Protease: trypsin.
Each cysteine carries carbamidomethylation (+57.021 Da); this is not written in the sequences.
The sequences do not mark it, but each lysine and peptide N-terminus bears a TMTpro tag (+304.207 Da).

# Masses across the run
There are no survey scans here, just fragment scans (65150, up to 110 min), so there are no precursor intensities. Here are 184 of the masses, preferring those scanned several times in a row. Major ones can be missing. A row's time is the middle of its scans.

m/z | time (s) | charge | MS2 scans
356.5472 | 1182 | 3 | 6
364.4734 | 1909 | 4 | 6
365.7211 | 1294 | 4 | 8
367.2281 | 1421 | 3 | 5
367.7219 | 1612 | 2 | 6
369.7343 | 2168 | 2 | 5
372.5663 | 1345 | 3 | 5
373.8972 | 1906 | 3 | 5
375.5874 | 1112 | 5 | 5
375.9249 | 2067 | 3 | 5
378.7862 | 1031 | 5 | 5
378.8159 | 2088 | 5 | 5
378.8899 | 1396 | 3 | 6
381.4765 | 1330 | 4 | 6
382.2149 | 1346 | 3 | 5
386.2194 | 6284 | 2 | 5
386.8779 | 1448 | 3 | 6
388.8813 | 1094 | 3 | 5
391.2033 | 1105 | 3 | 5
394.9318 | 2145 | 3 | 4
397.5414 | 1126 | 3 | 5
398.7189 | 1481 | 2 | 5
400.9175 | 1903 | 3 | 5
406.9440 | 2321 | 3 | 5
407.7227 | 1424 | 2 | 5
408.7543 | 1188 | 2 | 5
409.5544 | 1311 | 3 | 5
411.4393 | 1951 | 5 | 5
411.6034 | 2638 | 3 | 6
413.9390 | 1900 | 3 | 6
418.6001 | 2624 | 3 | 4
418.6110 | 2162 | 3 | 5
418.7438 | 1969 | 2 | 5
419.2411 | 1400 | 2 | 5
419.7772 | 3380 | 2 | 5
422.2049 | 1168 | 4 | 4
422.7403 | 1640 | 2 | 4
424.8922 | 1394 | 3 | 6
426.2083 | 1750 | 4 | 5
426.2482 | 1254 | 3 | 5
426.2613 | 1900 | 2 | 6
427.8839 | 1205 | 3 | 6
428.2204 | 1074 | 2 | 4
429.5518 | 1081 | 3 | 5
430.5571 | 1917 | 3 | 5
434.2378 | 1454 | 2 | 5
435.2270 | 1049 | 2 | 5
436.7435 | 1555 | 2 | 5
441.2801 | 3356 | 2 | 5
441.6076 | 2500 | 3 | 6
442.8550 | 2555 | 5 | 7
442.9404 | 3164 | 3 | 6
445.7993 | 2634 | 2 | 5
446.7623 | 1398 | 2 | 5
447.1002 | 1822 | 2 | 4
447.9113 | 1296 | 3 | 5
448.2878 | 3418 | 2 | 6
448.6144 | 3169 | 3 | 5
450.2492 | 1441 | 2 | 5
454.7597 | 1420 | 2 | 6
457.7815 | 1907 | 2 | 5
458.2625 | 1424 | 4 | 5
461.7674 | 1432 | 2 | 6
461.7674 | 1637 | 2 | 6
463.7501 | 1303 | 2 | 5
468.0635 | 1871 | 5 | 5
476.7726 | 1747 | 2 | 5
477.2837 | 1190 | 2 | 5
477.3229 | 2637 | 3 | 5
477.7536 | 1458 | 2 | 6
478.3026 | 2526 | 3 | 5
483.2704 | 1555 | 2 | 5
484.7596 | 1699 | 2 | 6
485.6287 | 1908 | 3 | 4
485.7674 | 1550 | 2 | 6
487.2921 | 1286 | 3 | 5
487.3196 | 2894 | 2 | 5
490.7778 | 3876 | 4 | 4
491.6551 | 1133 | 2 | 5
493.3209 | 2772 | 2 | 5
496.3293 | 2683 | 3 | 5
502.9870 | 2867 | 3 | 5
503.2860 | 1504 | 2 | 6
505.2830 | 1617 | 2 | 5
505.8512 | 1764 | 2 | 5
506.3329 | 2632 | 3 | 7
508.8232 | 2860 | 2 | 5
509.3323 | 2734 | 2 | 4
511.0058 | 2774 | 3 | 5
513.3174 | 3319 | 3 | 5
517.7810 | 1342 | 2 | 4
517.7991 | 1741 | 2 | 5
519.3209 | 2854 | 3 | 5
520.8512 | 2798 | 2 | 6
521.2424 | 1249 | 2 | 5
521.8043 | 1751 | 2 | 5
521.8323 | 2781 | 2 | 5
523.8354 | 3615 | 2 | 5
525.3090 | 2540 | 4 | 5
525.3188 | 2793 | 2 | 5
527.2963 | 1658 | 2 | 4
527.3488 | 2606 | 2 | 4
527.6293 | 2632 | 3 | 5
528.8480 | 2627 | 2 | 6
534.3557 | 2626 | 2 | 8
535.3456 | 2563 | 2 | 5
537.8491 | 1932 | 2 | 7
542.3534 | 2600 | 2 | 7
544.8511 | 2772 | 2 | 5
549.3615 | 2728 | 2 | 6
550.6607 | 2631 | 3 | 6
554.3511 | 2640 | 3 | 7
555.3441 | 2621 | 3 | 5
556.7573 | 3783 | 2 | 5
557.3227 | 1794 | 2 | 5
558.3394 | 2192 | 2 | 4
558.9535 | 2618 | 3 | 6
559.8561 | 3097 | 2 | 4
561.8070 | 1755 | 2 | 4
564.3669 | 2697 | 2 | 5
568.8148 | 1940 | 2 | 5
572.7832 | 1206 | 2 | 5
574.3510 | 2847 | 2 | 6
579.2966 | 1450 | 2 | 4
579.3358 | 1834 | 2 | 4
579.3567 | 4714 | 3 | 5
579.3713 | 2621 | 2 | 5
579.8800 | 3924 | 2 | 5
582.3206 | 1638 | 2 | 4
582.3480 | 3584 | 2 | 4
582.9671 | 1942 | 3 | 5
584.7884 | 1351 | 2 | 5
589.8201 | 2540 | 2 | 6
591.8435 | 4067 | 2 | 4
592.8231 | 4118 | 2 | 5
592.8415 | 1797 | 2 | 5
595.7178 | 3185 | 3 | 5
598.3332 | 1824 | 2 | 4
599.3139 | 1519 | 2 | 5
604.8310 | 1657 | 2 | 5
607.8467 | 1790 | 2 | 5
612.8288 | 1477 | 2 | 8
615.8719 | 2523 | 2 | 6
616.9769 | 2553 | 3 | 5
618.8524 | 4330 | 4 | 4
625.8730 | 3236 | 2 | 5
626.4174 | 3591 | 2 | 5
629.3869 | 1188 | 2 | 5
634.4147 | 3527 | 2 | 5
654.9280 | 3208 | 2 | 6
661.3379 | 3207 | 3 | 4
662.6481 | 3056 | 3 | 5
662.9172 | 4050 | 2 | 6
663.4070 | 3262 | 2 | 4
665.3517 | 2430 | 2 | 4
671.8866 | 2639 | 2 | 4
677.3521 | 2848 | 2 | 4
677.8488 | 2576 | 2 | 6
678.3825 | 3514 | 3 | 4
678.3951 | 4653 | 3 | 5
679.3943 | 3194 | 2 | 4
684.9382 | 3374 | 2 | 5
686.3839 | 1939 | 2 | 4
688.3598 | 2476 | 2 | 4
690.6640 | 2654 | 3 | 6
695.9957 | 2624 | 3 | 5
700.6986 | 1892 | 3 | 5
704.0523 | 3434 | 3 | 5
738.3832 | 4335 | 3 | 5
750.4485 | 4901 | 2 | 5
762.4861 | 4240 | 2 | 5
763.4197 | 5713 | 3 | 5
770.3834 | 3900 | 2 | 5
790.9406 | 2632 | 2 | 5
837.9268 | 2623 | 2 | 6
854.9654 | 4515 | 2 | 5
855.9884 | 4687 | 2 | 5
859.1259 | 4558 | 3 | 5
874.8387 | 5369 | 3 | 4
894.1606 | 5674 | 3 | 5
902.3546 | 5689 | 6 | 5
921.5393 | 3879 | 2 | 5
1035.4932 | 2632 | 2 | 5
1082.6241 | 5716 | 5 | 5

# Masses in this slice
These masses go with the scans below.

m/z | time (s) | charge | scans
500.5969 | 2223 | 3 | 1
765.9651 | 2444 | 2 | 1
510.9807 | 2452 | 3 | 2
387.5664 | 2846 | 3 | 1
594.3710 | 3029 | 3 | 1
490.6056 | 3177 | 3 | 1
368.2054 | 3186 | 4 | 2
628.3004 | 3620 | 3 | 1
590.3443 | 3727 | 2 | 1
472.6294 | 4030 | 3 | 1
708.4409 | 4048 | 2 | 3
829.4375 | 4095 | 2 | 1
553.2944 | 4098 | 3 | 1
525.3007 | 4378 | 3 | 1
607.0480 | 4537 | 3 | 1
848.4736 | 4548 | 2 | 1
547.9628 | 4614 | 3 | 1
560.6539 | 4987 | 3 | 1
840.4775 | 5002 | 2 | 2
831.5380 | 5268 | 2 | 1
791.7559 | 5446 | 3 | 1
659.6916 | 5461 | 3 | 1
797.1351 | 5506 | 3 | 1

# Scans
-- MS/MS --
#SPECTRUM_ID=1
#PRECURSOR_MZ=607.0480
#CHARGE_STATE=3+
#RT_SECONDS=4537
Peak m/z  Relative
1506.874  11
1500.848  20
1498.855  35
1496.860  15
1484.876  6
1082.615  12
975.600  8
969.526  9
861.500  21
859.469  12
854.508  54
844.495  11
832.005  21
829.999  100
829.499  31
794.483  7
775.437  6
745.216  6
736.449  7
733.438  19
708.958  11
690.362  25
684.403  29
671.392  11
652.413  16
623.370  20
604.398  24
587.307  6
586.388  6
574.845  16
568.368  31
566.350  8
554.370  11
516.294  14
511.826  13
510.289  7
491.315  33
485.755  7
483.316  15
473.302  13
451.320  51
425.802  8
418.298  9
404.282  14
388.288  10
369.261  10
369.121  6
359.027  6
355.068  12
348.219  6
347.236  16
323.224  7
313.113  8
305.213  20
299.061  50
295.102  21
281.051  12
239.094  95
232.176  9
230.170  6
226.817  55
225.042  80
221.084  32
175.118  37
Peak annotations: 175.12 (y1); 305.21 (cleaved tag); 369.26 (b1++); 425.80 (b2++); 483.32 (b3++); 511.83 (b4++); 568.37 (b5++); 652.41 (b7++); 684.40 (y6); 708.96 (b8++); 854.51 (y8); 969.53 (y9); 1082.62 (y10)
Putative IDs: {"KIDGIPALLDR": 0.99}

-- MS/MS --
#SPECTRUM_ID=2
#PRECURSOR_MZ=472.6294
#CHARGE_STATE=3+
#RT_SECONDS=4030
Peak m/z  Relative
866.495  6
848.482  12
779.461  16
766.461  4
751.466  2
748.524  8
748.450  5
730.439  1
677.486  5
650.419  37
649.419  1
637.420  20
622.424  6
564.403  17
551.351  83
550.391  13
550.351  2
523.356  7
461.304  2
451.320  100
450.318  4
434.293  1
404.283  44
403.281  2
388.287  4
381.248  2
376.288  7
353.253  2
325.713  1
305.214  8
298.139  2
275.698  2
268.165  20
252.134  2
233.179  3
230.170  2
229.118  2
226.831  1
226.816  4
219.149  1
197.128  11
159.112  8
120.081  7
Peak annotations: 120.08 (imm(F)); 229.12 (internal-VE); 275.70 (y2++); 305.21 (cleaved tag); 376.29 (a1); 404.28 (b1); 434.29 (y1-NH3); 451.32 (y1); 523.36 (a2); 550.39 (y2); 551.35 (b2); 622.42 (a3); 637.42 (y3); 650.42 (b3); 748.45 (y4-H2O); 751.47 (a4); 766.46 (y4); 779.46 (b4); 848.48 (b5-H2O); 866.50 (b5)
Putative IDs: {"VFVESVK": 0.99}

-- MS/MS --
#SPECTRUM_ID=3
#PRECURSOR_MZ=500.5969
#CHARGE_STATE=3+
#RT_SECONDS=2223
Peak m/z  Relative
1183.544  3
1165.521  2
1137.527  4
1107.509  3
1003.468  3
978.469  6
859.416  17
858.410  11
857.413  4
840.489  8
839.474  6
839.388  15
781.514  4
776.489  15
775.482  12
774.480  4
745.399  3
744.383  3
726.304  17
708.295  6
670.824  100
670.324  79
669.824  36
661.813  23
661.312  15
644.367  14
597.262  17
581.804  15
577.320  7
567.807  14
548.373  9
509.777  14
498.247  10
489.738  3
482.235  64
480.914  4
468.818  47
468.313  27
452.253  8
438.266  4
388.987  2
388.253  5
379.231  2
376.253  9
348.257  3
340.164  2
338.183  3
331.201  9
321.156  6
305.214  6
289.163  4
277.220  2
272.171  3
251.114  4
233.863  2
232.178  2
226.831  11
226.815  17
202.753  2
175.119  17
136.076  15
Peak annotations: 136.08 (imm(Y)); 175.12 (y1); 305.21 (cleaved tag); 321.16 (y2-NH3); 331.20 (b3++); 338.18 (y2); 348.26 (a1); 376.25 (b1); 379.23 (b4-NH3++); 482.24 (y4); 489.74 (y8-NH3++); 498.25 (y8++); 509.78 (b6++); 581.80 (b8++); 597.26 (y5); 644.37 (b3-NH3); 708.30 (y6-H2O); 726.30 (y6); 774.48 (b4); 839.39 (y7); 978.47 (y8-NH3); 1107.51 (y9-NH3)
Putative IDs: {"AERLEDGSYR": 0.99}

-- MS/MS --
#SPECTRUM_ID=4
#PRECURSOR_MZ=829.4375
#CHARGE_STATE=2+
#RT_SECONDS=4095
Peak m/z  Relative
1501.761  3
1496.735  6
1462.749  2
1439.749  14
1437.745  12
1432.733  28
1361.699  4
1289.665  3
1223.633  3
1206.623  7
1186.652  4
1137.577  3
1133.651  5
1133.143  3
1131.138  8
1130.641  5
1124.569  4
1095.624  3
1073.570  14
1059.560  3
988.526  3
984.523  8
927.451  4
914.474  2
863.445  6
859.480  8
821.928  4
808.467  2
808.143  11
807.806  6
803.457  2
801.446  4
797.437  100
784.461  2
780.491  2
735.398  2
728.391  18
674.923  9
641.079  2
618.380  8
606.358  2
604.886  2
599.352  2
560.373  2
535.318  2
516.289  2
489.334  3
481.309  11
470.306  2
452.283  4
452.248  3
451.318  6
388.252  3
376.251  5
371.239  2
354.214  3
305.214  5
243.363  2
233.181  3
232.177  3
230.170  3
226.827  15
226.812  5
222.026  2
Peak annotations: 305.21 (cleaved tag); 354.21 (y3-NH3); 371.24 (y3); 452.25 (b1); 470.31 (y4); 535.32 (b2-CH4SO); 606.36 (b3-CH4SO); 735.40 (b4-CH4SO); 797.44 (prec-CH4SO++); 859.48 (y7); 927.45 (b5); 988.53 (y8); 1059.56 (y9); 1124.57 (b7-CH4SO); 1206.62 (y10); 1223.63 (b8-CH4SO)
Putative IDs: {"M(ox)FAEQFNVPVR": 0.90}

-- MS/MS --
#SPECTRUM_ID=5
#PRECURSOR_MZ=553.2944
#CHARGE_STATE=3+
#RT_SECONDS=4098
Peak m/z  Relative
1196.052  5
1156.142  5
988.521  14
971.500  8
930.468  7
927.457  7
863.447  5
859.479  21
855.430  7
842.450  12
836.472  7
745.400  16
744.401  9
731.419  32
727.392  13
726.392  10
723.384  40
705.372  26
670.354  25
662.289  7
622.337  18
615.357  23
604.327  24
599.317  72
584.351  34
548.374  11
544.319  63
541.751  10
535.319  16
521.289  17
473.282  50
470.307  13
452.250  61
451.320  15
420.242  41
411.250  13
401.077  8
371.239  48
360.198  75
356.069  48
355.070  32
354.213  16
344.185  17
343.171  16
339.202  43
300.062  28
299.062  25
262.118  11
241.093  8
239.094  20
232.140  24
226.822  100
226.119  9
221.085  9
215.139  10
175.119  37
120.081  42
Same neutral mass as scan 4, in a different charge state and at about the same time. Shared peaks include that scan's b1, b5, y3, y4, y7 and y8.
Peak annotations: 120.08 (imm(F)); 175.12 (y1); 354.21 (y3-NH3); 371.24 (y3); 452.25 (b1); 470.31 (y4); 535.32 (b2-CH4SO); 584.35 (y5); 599.32 (b2); 670.35 (b3); 731.42 (y6); 842.45 (y7-NH3); 859.48 (y7); 927.46 (b5); 971.50 (y8-NH3); 988.52 (y8)
Putative IDs: {"M(ox)FAEQFNVPVR": 0.99}

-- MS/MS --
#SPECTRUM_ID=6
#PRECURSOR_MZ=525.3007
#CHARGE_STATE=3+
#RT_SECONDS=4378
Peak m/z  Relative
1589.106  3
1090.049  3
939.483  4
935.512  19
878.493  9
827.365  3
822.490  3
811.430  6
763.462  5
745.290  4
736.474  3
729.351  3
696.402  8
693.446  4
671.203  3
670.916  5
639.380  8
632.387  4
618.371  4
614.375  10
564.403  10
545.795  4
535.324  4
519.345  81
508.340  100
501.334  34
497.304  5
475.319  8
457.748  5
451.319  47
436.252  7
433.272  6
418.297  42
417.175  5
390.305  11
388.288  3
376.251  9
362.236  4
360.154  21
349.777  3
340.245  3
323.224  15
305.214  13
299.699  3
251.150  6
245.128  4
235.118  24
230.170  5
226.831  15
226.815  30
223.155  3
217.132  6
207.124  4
Peak annotations: 217.13 (internal-PF-CO); 245.13 (internal-PF); 305.21 (cleaved tag); 360.15 (internal-PFN(deam)); 390.31 (a1); 417.18 (internal-PFN(deam)G); 418.30 (b1); 451.32 (y1); 501.33 (b2-H2O); 508.34 (y2); 519.35 (b2); 639.38 (y3); 696.40 (y4); 763.46 (b4); 811.43 (y5); 878.49 (b5); 935.51 (b6)
Putative IDs: {"ITPFN(deam)GMGK": 0.99}

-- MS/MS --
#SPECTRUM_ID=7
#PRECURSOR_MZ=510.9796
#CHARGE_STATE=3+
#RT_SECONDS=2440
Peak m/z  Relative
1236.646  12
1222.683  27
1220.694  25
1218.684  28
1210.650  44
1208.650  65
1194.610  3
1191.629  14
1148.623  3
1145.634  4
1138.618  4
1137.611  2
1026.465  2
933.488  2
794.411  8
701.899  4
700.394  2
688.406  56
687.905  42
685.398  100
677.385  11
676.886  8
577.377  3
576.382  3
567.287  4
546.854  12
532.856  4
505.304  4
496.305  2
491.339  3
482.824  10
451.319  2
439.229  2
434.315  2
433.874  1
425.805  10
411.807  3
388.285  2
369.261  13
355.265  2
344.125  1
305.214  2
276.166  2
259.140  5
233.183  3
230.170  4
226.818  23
Peak annotations: 259.14 (y2-NH3); 276.17 (y2); 305.21 (cleaved tag); 369.26 (b1++); 425.81 (b2++); 439.23 (y3); 482.82 (b3++); 505.30 (prec-NH3+++); 546.85 (b4++); 567.29 (y4); 794.41 (y6)
Putative IDs: {"KINQYTR": 0.90}

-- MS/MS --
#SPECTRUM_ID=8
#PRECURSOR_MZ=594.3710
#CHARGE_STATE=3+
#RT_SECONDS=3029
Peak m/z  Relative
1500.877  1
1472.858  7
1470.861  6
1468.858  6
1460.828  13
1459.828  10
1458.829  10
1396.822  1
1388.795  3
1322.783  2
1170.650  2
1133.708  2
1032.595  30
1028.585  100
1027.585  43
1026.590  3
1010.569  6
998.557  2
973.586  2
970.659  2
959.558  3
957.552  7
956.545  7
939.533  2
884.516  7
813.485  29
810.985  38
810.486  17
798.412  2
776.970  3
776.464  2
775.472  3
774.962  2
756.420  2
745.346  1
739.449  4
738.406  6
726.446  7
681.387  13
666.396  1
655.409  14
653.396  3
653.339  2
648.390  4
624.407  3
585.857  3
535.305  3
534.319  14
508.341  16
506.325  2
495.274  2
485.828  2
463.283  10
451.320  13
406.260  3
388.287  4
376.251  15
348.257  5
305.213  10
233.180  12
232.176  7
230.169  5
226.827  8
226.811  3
Peak annotations: 305.21 (cleaved tag); 406.26 (b1); 451.32 (y1); 485.83 (y3++); 535.31 (b2); 648.39 (b3); 970.66 (y3); 1133.71 (y4)
Putative IDs: {"TELYSKK": 0.90}

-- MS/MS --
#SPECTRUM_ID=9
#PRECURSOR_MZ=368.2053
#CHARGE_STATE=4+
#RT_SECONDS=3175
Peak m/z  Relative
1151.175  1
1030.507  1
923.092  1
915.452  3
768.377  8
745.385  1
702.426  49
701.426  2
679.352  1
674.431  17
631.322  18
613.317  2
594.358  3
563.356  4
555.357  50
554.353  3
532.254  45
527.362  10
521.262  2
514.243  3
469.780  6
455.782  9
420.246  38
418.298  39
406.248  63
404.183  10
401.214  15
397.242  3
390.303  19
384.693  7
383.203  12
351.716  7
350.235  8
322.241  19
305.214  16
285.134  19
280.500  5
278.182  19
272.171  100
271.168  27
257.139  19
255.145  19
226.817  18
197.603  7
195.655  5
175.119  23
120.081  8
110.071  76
Peak annotations: 110.07 (imm(H)); 120.08 (imm(F)); 175.12 (y1); 255.15 (y2-NH3); 257.14 (internal-HF-CO); 272.17 (y2); 278.18 (b2++); 280.50 (b4+++); 285.13 (internal-HF); 305.21 (cleaved tag); 351.72 (b3++); 383.20 (y3-H2O); 384.69 (y6++); 390.30 (a1); 401.21 (y3); 418.30 (b1); 420.25 (b4++); 469.78 (b5++); 514.24 (y4-H2O); 521.26 (internal-HFHV); 527.36 (a2); 532.25 (y4); 555.36 (b2); 613.32 (y5-H2O); 631.32 (y5); 674.43 (a3); 702.43 (b3); 768.38 (y6); 915.45 (y7)
Putative IDs: {"IHFHVMEPR": 0.99}

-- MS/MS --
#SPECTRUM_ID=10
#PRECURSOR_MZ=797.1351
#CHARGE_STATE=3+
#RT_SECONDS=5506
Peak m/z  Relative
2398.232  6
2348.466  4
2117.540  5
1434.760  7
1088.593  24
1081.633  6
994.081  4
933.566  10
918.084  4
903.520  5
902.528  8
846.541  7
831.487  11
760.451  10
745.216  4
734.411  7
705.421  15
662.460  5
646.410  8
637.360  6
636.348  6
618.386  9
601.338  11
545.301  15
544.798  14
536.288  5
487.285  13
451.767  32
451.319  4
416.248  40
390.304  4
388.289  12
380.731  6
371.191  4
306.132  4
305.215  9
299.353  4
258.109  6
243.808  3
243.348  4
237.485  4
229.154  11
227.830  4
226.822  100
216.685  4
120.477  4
Peak annotations: 229.15 (y2); 305.22 (cleaved tag); 390.30 (a1); 646.41 (b3); 760.45 (b4); 831.49 (b5); 846.54 (y5); 902.53 (b6); 933.57 (y6); 1088.59 (b8)
Putative IDs: {"LLDNAAADLAAISGQKPL": 0.90}

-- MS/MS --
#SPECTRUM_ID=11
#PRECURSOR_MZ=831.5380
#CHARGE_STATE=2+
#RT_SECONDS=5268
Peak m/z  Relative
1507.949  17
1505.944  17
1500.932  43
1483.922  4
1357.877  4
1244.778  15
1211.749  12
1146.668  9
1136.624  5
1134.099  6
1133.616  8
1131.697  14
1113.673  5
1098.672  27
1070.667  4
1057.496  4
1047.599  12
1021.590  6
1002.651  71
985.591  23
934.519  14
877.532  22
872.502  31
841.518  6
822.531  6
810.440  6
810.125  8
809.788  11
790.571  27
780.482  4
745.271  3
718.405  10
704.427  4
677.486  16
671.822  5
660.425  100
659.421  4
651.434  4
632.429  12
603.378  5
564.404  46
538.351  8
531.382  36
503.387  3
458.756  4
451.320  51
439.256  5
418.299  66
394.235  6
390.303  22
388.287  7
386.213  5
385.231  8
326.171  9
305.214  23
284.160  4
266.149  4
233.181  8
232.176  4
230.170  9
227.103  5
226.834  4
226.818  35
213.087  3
Peak annotations: 213.09 (internal-PD); 227.10 (internal-EP); 305.21 (cleaved tag); 326.17 (internal-PDL); 390.30 (a1); 418.30 (b1); 439.26 (internal-PDLI); 451.32 (y1); 503.39 (a2); 531.38 (b2); 564.40 (y2); 632.43 (a3); 660.43 (b3); 677.49 (y3); 790.57 (y4); 822.53 (prec-H2O++); 872.50 (b5); 985.59 (b6); 1002.65 (y6); 1098.67 (b7); 1113.67 (y7-H2O); 1131.70 (y7); 1211.75 (b8); 1244.78 (y8)
Putative IDs: {"LLEPDLILK": 0.99}
Another precursor seems to contribute: LNATTELVPVSWPEISK, charge 3, m/z 831.48; its peaks: 538.35 (y2); 603.38 (b3); 651.43 (y3); 704.43 (b4); 780.48 (y4); 877.53 (y5); 934.52 (b6); 1047.60 (b7); 1146.67 (b8)

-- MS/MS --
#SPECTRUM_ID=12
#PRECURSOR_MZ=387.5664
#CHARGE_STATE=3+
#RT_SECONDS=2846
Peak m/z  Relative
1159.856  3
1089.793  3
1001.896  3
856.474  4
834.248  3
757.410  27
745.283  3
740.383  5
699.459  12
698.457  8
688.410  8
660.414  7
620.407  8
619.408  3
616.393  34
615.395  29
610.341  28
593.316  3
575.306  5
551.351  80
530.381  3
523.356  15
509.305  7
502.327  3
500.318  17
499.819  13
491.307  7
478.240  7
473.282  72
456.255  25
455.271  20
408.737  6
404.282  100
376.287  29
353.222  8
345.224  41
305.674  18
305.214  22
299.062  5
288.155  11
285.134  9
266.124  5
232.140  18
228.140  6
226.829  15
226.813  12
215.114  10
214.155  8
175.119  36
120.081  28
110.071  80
Peak annotations: 110.07 (imm(H)); 120.08 (imm(F)); 175.12 (y1); 215.11 (y2-NH3); 232.14 (y2); 266.12 (internal-HQ); 285.13 (internal-FH); 305.21 (cleaved tag); 305.67 (y5++); 345.22 (y3); 376.29 (a1); 404.28 (b1); 408.74 (b4++); 455.27 (y4-H2O); 456.26 (y4-NH3); 473.28 (y4); 523.36 (a2); 551.35 (b2); 593.32 (y5-NH3); 610.34 (y5); 660.41 (a3); 688.41 (b3); 740.38 (y6-NH3); 757.41 (y6)
Putative IDs: {"VFHQLGR": 0.99}

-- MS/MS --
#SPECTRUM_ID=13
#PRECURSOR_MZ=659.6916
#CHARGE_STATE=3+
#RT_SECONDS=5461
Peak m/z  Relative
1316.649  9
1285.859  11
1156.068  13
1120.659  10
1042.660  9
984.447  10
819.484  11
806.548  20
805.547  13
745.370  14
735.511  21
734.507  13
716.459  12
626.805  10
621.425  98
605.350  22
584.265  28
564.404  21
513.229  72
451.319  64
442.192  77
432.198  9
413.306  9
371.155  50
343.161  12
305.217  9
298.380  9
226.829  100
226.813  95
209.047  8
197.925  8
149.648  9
Peak annotations: -
Putative IDs: no confident match

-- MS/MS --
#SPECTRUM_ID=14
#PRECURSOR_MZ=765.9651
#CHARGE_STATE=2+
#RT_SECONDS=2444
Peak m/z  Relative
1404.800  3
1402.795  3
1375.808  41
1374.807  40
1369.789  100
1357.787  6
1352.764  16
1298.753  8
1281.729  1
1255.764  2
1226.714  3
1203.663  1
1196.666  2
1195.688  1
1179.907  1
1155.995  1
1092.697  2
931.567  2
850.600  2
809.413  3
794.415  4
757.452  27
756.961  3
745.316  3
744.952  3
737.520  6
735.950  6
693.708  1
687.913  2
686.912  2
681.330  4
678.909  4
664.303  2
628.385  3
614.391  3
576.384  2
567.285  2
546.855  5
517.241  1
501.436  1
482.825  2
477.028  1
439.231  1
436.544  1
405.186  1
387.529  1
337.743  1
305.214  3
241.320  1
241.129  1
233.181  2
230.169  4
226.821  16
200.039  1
Same neutral mass as scan 7, in a different charge state and at about the same time. Recurring here: that scan's b4++, y3, y4 and y6.
Peak annotations: 305.21 (cleaved tag); 439.23 (y3); 546.86 (b4++); 567.29 (y4); 628.39 (b5++); 664.30 (y5-NH3); 678.91 (b6++); 681.33 (y5); 737.52 (b1); 756.96 (prec-H2O++); 757.45 (prec-NH3++); 794.42 (y6); 850.60 (b2); 1092.70 (b4); 1255.76 (b5)
Putative IDs: {"KINQYTR": 0.99}

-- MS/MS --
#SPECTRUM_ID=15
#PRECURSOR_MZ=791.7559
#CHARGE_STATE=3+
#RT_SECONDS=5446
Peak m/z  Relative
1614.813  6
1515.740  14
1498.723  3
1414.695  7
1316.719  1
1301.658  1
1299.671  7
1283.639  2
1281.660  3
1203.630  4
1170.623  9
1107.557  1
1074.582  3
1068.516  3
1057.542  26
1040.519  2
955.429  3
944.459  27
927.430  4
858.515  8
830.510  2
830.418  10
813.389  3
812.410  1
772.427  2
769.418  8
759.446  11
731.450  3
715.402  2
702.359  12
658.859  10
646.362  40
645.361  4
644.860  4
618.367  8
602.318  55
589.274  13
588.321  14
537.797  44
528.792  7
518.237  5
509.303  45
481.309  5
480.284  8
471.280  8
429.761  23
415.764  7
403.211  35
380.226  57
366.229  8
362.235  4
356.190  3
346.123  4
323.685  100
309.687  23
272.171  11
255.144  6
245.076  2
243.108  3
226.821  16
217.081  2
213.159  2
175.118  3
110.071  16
Peak annotations: 110.07 (imm(H)); 175.12 (y1); 213.16 (internal-LV); 217.08 (internal-TD); 243.11 (internal-NQ); 245.08 (internal-DE); 255.14 (y2-NH3); 272.17 (y2); 323.69 (b3++); 346.12 (internal-TDE); 356.19 (internal-LNQ); 362.24 (b1); 380.23 (b4++); 403.21 (y3); 429.76 (b5++); 471.28 (b6-H2O++); 480.28 (b6++); 481.31 (a2); 509.30 (b2); 518.24 (y4); 528.79 (b7-H2O++); 537.80 (b7++); 589.27 (y5); 602.32 (b8++); 618.37 (a3); 646.36 (b3); 658.86 (b9++); 702.36 (y6); 715.40 (b10++); 731.45 (a4); 759.45 (b4); 772.43 (b11++); 812.41 (y7-H2O); 813.39 (y7-NH3); 830.42 (y7); 858.52 (b5); 927.43 (y8-NH3); 944.46 (y8); 1040.52 (y9-NH3); 1057.54 (y9); 1074.58 (b7); 1170.62 (y10); 1203.63 (b8); 1281.66 (y11-H2O); 1299.67 (y11); 1316.72 (b9); 1414.70 (y12); 1498.72 (y13-NH3); 1515.74 (y13); 1614.81 (y14)
Putative IDs: {"GFHLVTDEILNQLADMPR": 0.99}

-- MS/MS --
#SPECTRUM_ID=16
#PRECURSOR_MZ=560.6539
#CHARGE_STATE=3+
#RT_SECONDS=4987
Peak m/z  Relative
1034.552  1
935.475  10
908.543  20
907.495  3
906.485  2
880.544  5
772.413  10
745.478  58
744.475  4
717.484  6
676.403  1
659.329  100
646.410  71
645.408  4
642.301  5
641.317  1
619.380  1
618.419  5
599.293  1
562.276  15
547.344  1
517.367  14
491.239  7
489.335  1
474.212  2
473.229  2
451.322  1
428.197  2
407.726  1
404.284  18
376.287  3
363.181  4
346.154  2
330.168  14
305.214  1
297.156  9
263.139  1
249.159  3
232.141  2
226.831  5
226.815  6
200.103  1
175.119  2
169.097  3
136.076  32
Peak annotations: 136.08 (imm(Y)); 169.10 (internal-PA); 175.12 (y1); 200.10 (internal-AQ); 232.14 (y2); 263.14 (internal-VY); 297.16 (internal-PAQ); 305.21 (cleaved tag); 330.17 (y6++); 346.15 (y3-NH3); 363.18 (y3); 376.29 (a1); 404.28 (b1); 428.20 (internal-PAQM); 473.23 (y4-H2O); 474.21 (y4-NH3); 491.24 (y4); 517.37 (b2); 562.28 (y5); 618.42 (a3); 642.30 (y6-NH3); 646.41 (b3); 659.33 (y6); 717.48 (a4); 745.48 (b4); 772.41 (y7); 880.54 (a5); 908.54 (b5); 935.48 (y8); 1034.55 (y9)
Putative IDs: {"VLEVYLPAQMGR": 0.99}

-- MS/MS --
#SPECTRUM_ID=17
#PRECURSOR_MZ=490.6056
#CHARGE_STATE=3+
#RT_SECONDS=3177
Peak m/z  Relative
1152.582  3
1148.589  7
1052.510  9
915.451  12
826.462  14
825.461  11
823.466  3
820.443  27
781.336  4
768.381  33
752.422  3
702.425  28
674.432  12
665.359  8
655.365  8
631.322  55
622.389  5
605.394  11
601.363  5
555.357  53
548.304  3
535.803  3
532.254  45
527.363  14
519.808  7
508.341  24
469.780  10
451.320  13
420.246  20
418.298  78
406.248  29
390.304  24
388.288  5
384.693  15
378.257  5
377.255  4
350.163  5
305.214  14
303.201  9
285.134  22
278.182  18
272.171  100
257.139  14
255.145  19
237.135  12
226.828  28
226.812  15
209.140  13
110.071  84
Same neutral mass as scan 9, in a different charge state and at about the same time. Recurring here: scan 9's b4++, b5++, y2, y4, y5, y6, y6++ and y7.
Peak annotations: 110.07 (imm(H)); 209.14 (internal-HV-CO); 237.14 (internal-HV); 255.15 (y2-NH3); 257.14 (internal-HF-CO); 272.17 (y2); 278.18 (b2++); 285.13 (internal-HF); 305.21 (cleaved tag); 384.69 (y6++); 390.30 (a1); 418.30 (b1); 420.25 (b4++); 469.78 (b5++); 527.36 (a2); 532.25 (y4); 555.36 (b2); 631.32 (y5); 674.43 (a3); 702.43 (b3); 768.38 (y6); 915.45 (y7); 1052.51 (y8)
Putative IDs: {"IHFHVMEPR": 0.99}

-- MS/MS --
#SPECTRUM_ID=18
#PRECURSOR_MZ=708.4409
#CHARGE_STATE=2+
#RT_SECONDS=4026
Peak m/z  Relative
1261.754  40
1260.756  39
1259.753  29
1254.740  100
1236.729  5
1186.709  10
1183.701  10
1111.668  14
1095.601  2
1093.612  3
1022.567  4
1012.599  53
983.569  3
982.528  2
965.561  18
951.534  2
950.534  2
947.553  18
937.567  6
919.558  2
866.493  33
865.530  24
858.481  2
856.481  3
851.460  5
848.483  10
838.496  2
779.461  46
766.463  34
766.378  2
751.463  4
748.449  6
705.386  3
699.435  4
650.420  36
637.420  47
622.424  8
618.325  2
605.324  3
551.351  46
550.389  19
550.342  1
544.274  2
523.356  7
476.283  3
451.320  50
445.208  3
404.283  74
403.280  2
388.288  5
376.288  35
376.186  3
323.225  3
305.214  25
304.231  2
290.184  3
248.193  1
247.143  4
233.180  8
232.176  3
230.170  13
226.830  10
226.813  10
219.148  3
The same neutral mass as scan 2, in a different charge state and at about the same time. The peaks in common include that scan's b2, b3, b4, b5, y1, y2, y3 and y4.
Peak annotations: 219.15 (internal-FV-CO); 247.14 (internal-FV); 305.21 (cleaved tag); 376.19 (internal-FVE); 376.29 (a1); 404.28 (b1); 451.32 (y1); 523.36 (a2); 550.39 (y2); 551.35 (b2); 622.42 (a3); 637.42 (y3); 650.42 (b3); 699.44 (prec-H2O++); 748.45 (y4-H2O); 751.46 (a4); 766.46 (y4); 779.46 (b4); 838.50 (a5); 848.48 (b5-H2O); 865.53 (y5); 866.49 (b5); 937.57 (a6); 947.55 (b6-H2O); 965.56 (b6); 1012.60 (y6)
Putative IDs: {"VFVESVK": 0.99}

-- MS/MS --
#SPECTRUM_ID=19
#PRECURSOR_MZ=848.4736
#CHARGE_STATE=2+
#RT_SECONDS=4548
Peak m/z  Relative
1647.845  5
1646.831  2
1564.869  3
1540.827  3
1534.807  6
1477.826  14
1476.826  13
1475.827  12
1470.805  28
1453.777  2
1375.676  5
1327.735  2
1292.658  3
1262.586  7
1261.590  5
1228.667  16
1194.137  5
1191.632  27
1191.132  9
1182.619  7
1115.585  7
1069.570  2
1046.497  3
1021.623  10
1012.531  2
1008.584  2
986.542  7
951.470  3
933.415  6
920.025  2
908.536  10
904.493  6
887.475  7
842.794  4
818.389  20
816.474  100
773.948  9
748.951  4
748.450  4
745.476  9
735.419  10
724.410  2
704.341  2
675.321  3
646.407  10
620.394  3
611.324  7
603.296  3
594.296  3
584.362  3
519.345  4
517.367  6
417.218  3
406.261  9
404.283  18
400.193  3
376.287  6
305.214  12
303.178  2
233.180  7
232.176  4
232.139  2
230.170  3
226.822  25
Against scan 16, the neutral mass is about 15.99 Da heavier. Shared peaks include that scan's b1, b2, b3, b4, b5 and y2. Shifted by that mass: that scan's y6 to 675.32, y8 to 951.47.
Peak annotations: 232.14 (y2); 305.21 (cleaved tag); 376.29 (a1); 404.28 (b1); 517.37 (b2); 611.32 (y6-CH4SO); 646.41 (b3); 675.32 (y6); 724.41 (y7-CH4SO); 745.48 (b4); 816.47 (prec-CH4SO++); 887.48 (y8-CH4SO); 908.54 (b5); 951.47 (y8); 986.54 (y9-CH4SO); 1021.62 (b6); 1115.59 (y10-CH4SO); 1228.67 (y11-CH4SO); 1292.66 (y11)
Putative IDs: {"VLEVYLPAQM(ox)GR": 0.90}
Another precursor seems to contribute: TLTDKLTNIDNTWNQR, charge 3, m/z 847.80; its peaks: 303.18 (y2); 417.22 (y3); 519.35 (b2); 603.30 (y4); 620.39 (b3); 704.34 (y5); 735.42 (b4); 818.39 (y6); 933.42 (y7); 1046.50 (y8); 1261.59 (y10)

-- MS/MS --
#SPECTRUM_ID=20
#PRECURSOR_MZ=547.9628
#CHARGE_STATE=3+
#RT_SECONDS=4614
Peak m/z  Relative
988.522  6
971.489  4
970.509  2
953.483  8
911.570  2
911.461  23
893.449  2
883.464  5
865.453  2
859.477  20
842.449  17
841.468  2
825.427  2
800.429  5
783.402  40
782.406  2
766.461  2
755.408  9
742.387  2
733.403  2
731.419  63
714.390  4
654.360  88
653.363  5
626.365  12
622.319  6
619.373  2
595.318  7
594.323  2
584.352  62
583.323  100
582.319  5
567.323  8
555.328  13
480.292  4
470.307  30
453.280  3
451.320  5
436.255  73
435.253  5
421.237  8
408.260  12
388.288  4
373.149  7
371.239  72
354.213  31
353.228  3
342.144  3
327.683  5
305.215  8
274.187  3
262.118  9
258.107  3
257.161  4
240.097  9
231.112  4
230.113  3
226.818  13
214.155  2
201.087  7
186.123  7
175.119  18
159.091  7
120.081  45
Against scan 4, this peptide measures about 15.99 Da lighter. The peaks in common include that scan's y3, y4, y7 and y8. Moved by the same mass: scan 4's b1 to 436.26, b5 to 911.46.
Peak annotations: 120.08 (imm(F)); 175.12 (y1); 186.12 (y3++); 201.09 (internal-AE); 230.11 (internal-EQ-CO); 240.10 (internal-EQ-H2O); 257.16 (y2-NH3); 258.11 (internal-EQ); 262.12 (internal-FN); 274.19 (y2); 305.22 (cleaved tag); 353.23 (y3-H2O); 354.21 (y3-NH3); 371.24 (y3); 408.26 (a1); 436.26 (b1); 453.28 (y4-NH3); 470.31 (y4); 555.33 (a2); 567.32 (y5-NH3); 583.32 (b2); 584.35 (y5); 626.37 (a3); 654.36 (b3); 714.39 (y6-NH3); 731.42 (y6); 755.41 (a4); 783.40 (b4); 842.45 (y7-NH3); 859.48 (y7); 883.46 (a5); 893.45 (b5-H2O); 911.46 (b5); 970.51 (y8-H2O); 971.49 (y8-NH3); 988.52 (y8)
Putative IDs: {"MFAEQFNVPVR": 0.99}

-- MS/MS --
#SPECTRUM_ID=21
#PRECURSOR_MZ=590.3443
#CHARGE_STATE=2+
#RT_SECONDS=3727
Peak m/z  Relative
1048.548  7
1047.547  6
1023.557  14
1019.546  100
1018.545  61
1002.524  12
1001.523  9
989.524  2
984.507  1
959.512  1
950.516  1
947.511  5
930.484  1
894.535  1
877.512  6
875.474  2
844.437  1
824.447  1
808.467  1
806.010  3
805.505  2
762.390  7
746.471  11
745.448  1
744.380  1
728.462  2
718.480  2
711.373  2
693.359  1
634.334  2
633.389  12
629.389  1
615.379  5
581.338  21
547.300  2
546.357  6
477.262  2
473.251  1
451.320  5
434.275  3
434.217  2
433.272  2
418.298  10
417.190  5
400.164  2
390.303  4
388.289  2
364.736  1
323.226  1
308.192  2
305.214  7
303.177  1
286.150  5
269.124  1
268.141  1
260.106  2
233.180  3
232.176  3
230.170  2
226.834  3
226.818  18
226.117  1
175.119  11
Peak annotations: 175.12 (y1); 286.15 (y2-NH3); 303.18 (y2); 305.21 (cleaved tag); 390.30 (a1); 417.19 (y3-NH3); 418.30 (b1); 434.22 (y3); 546.36 (b2); 547.30 (y4); 581.34 (prec-H2O++); 615.38 (b3-H2O); 633.39 (b3); 634.33 (y5); 718.48 (a4); 728.46 (b4-H2O); 744.38 (y6-H2O); 746.47 (b4); 762.39 (y6); 877.51 (b5)
Putative IDs: {"IQSLMQR": 0.99}

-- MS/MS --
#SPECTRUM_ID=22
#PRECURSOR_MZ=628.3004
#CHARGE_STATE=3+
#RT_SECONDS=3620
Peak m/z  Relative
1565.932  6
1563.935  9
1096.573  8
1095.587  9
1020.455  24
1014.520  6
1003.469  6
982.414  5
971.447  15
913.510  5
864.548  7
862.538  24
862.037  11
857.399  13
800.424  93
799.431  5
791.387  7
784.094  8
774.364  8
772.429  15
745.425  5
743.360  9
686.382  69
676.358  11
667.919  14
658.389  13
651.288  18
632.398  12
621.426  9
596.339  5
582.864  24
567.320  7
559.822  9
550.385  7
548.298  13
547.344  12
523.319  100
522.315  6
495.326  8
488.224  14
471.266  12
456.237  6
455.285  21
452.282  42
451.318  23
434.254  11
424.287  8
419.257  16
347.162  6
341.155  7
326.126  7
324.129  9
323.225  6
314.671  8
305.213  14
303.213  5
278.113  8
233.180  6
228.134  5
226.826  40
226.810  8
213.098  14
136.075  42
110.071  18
Peak annotations: 110.07 (imm(H)); 136.08 (imm(Y)); 213.10 (y2); 305.21 (cleaved tag); 324.13 (y3-NH3); 341.16 (y3); 419.26 (b1); 488.22 (y4); 548.30 (b2); 651.29 (y5); 676.36 (b3); 774.36 (b4-NH3); 791.39 (b4); 1020.46 (b7)
Putative IDs: {"NEQDGGDLVYFQGH": 0.99}

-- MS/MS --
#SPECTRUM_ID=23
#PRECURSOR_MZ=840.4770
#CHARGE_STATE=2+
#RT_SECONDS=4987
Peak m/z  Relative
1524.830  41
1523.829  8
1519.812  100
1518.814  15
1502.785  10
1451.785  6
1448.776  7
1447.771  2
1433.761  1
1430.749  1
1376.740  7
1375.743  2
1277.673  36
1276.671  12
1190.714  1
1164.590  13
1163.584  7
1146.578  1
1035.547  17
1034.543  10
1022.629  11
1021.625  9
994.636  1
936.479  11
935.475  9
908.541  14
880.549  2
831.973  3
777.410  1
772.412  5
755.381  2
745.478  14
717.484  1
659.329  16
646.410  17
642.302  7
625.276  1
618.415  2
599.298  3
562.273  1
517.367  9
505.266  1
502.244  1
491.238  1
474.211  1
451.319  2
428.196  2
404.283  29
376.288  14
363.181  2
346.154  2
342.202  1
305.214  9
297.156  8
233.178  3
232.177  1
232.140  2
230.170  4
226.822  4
The same neutral mass as scan 16, at another charge and at about the same time. The peaks in common include scan 16's y2, y3, y4, y5, y6, y7, y8 and y9.
Peak annotations: 232.14 (y2); 297.16 (internal-PAQ); 305.21 (cleaved tag); 342.20 (internal-LEV); 346.15 (y3-NH3); 363.18 (y3); 376.29 (a1); 404.28 (b1); 428.20 (internal-PAQM); 474.21 (y4-NH3); 491.24 (y4); 505.27 (internal-LEVY); 517.37 (b2); 562.27 (y5); 618.42 (a3); 642.30 (y6-NH3); 646.41 (b3); 659.33 (y6); 717.48 (a4); 745.48 (b4); 755.38 (y7-NH3); 772.41 (y7); 880.55 (a5); 908.54 (b5); 935.48 (y8); 936.48 (y8 isotope); 1021.63 (b6); 1022.63 (b6 isotope); 1034.54 (y9); 1163.58 (y10); 1276.67 (y11)
Putative IDs: {"VLEVYLPAQMGR": 0.99}

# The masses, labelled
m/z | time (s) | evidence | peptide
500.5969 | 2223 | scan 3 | AERLEDGSYR
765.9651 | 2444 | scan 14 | KINQYTR
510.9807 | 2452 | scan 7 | KINQYTR
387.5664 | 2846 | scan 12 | VFHQLGR
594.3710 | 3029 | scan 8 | TELYSKK
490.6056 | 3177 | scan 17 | IHFHVMEPR
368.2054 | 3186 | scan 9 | IHFHVMEPR
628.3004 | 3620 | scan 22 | NEQDGGDLVYFQGH
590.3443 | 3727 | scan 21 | IQSLMQR
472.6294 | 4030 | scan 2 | VFVESVK
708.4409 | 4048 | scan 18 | VFVESVK
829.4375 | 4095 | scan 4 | M(ox)FAEQFNVPVR
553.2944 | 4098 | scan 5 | M(ox)FAEQFNVPVR
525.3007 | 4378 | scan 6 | ITPFN(deam)GMGK
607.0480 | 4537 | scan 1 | KIDGIPALLDR
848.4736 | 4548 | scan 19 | VLEVYLPAQM(ox)GR
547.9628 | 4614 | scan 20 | MFAEQFNVPVR
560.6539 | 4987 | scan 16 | VLEVYLPAQMGR
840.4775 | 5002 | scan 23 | VLEVYLPAQMGR
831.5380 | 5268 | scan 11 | LLEPDLILK
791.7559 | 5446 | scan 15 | GFHLVTDEILNQLADMPR
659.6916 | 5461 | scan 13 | unlabelled
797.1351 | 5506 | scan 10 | LLDNAAADLAAISGQKPL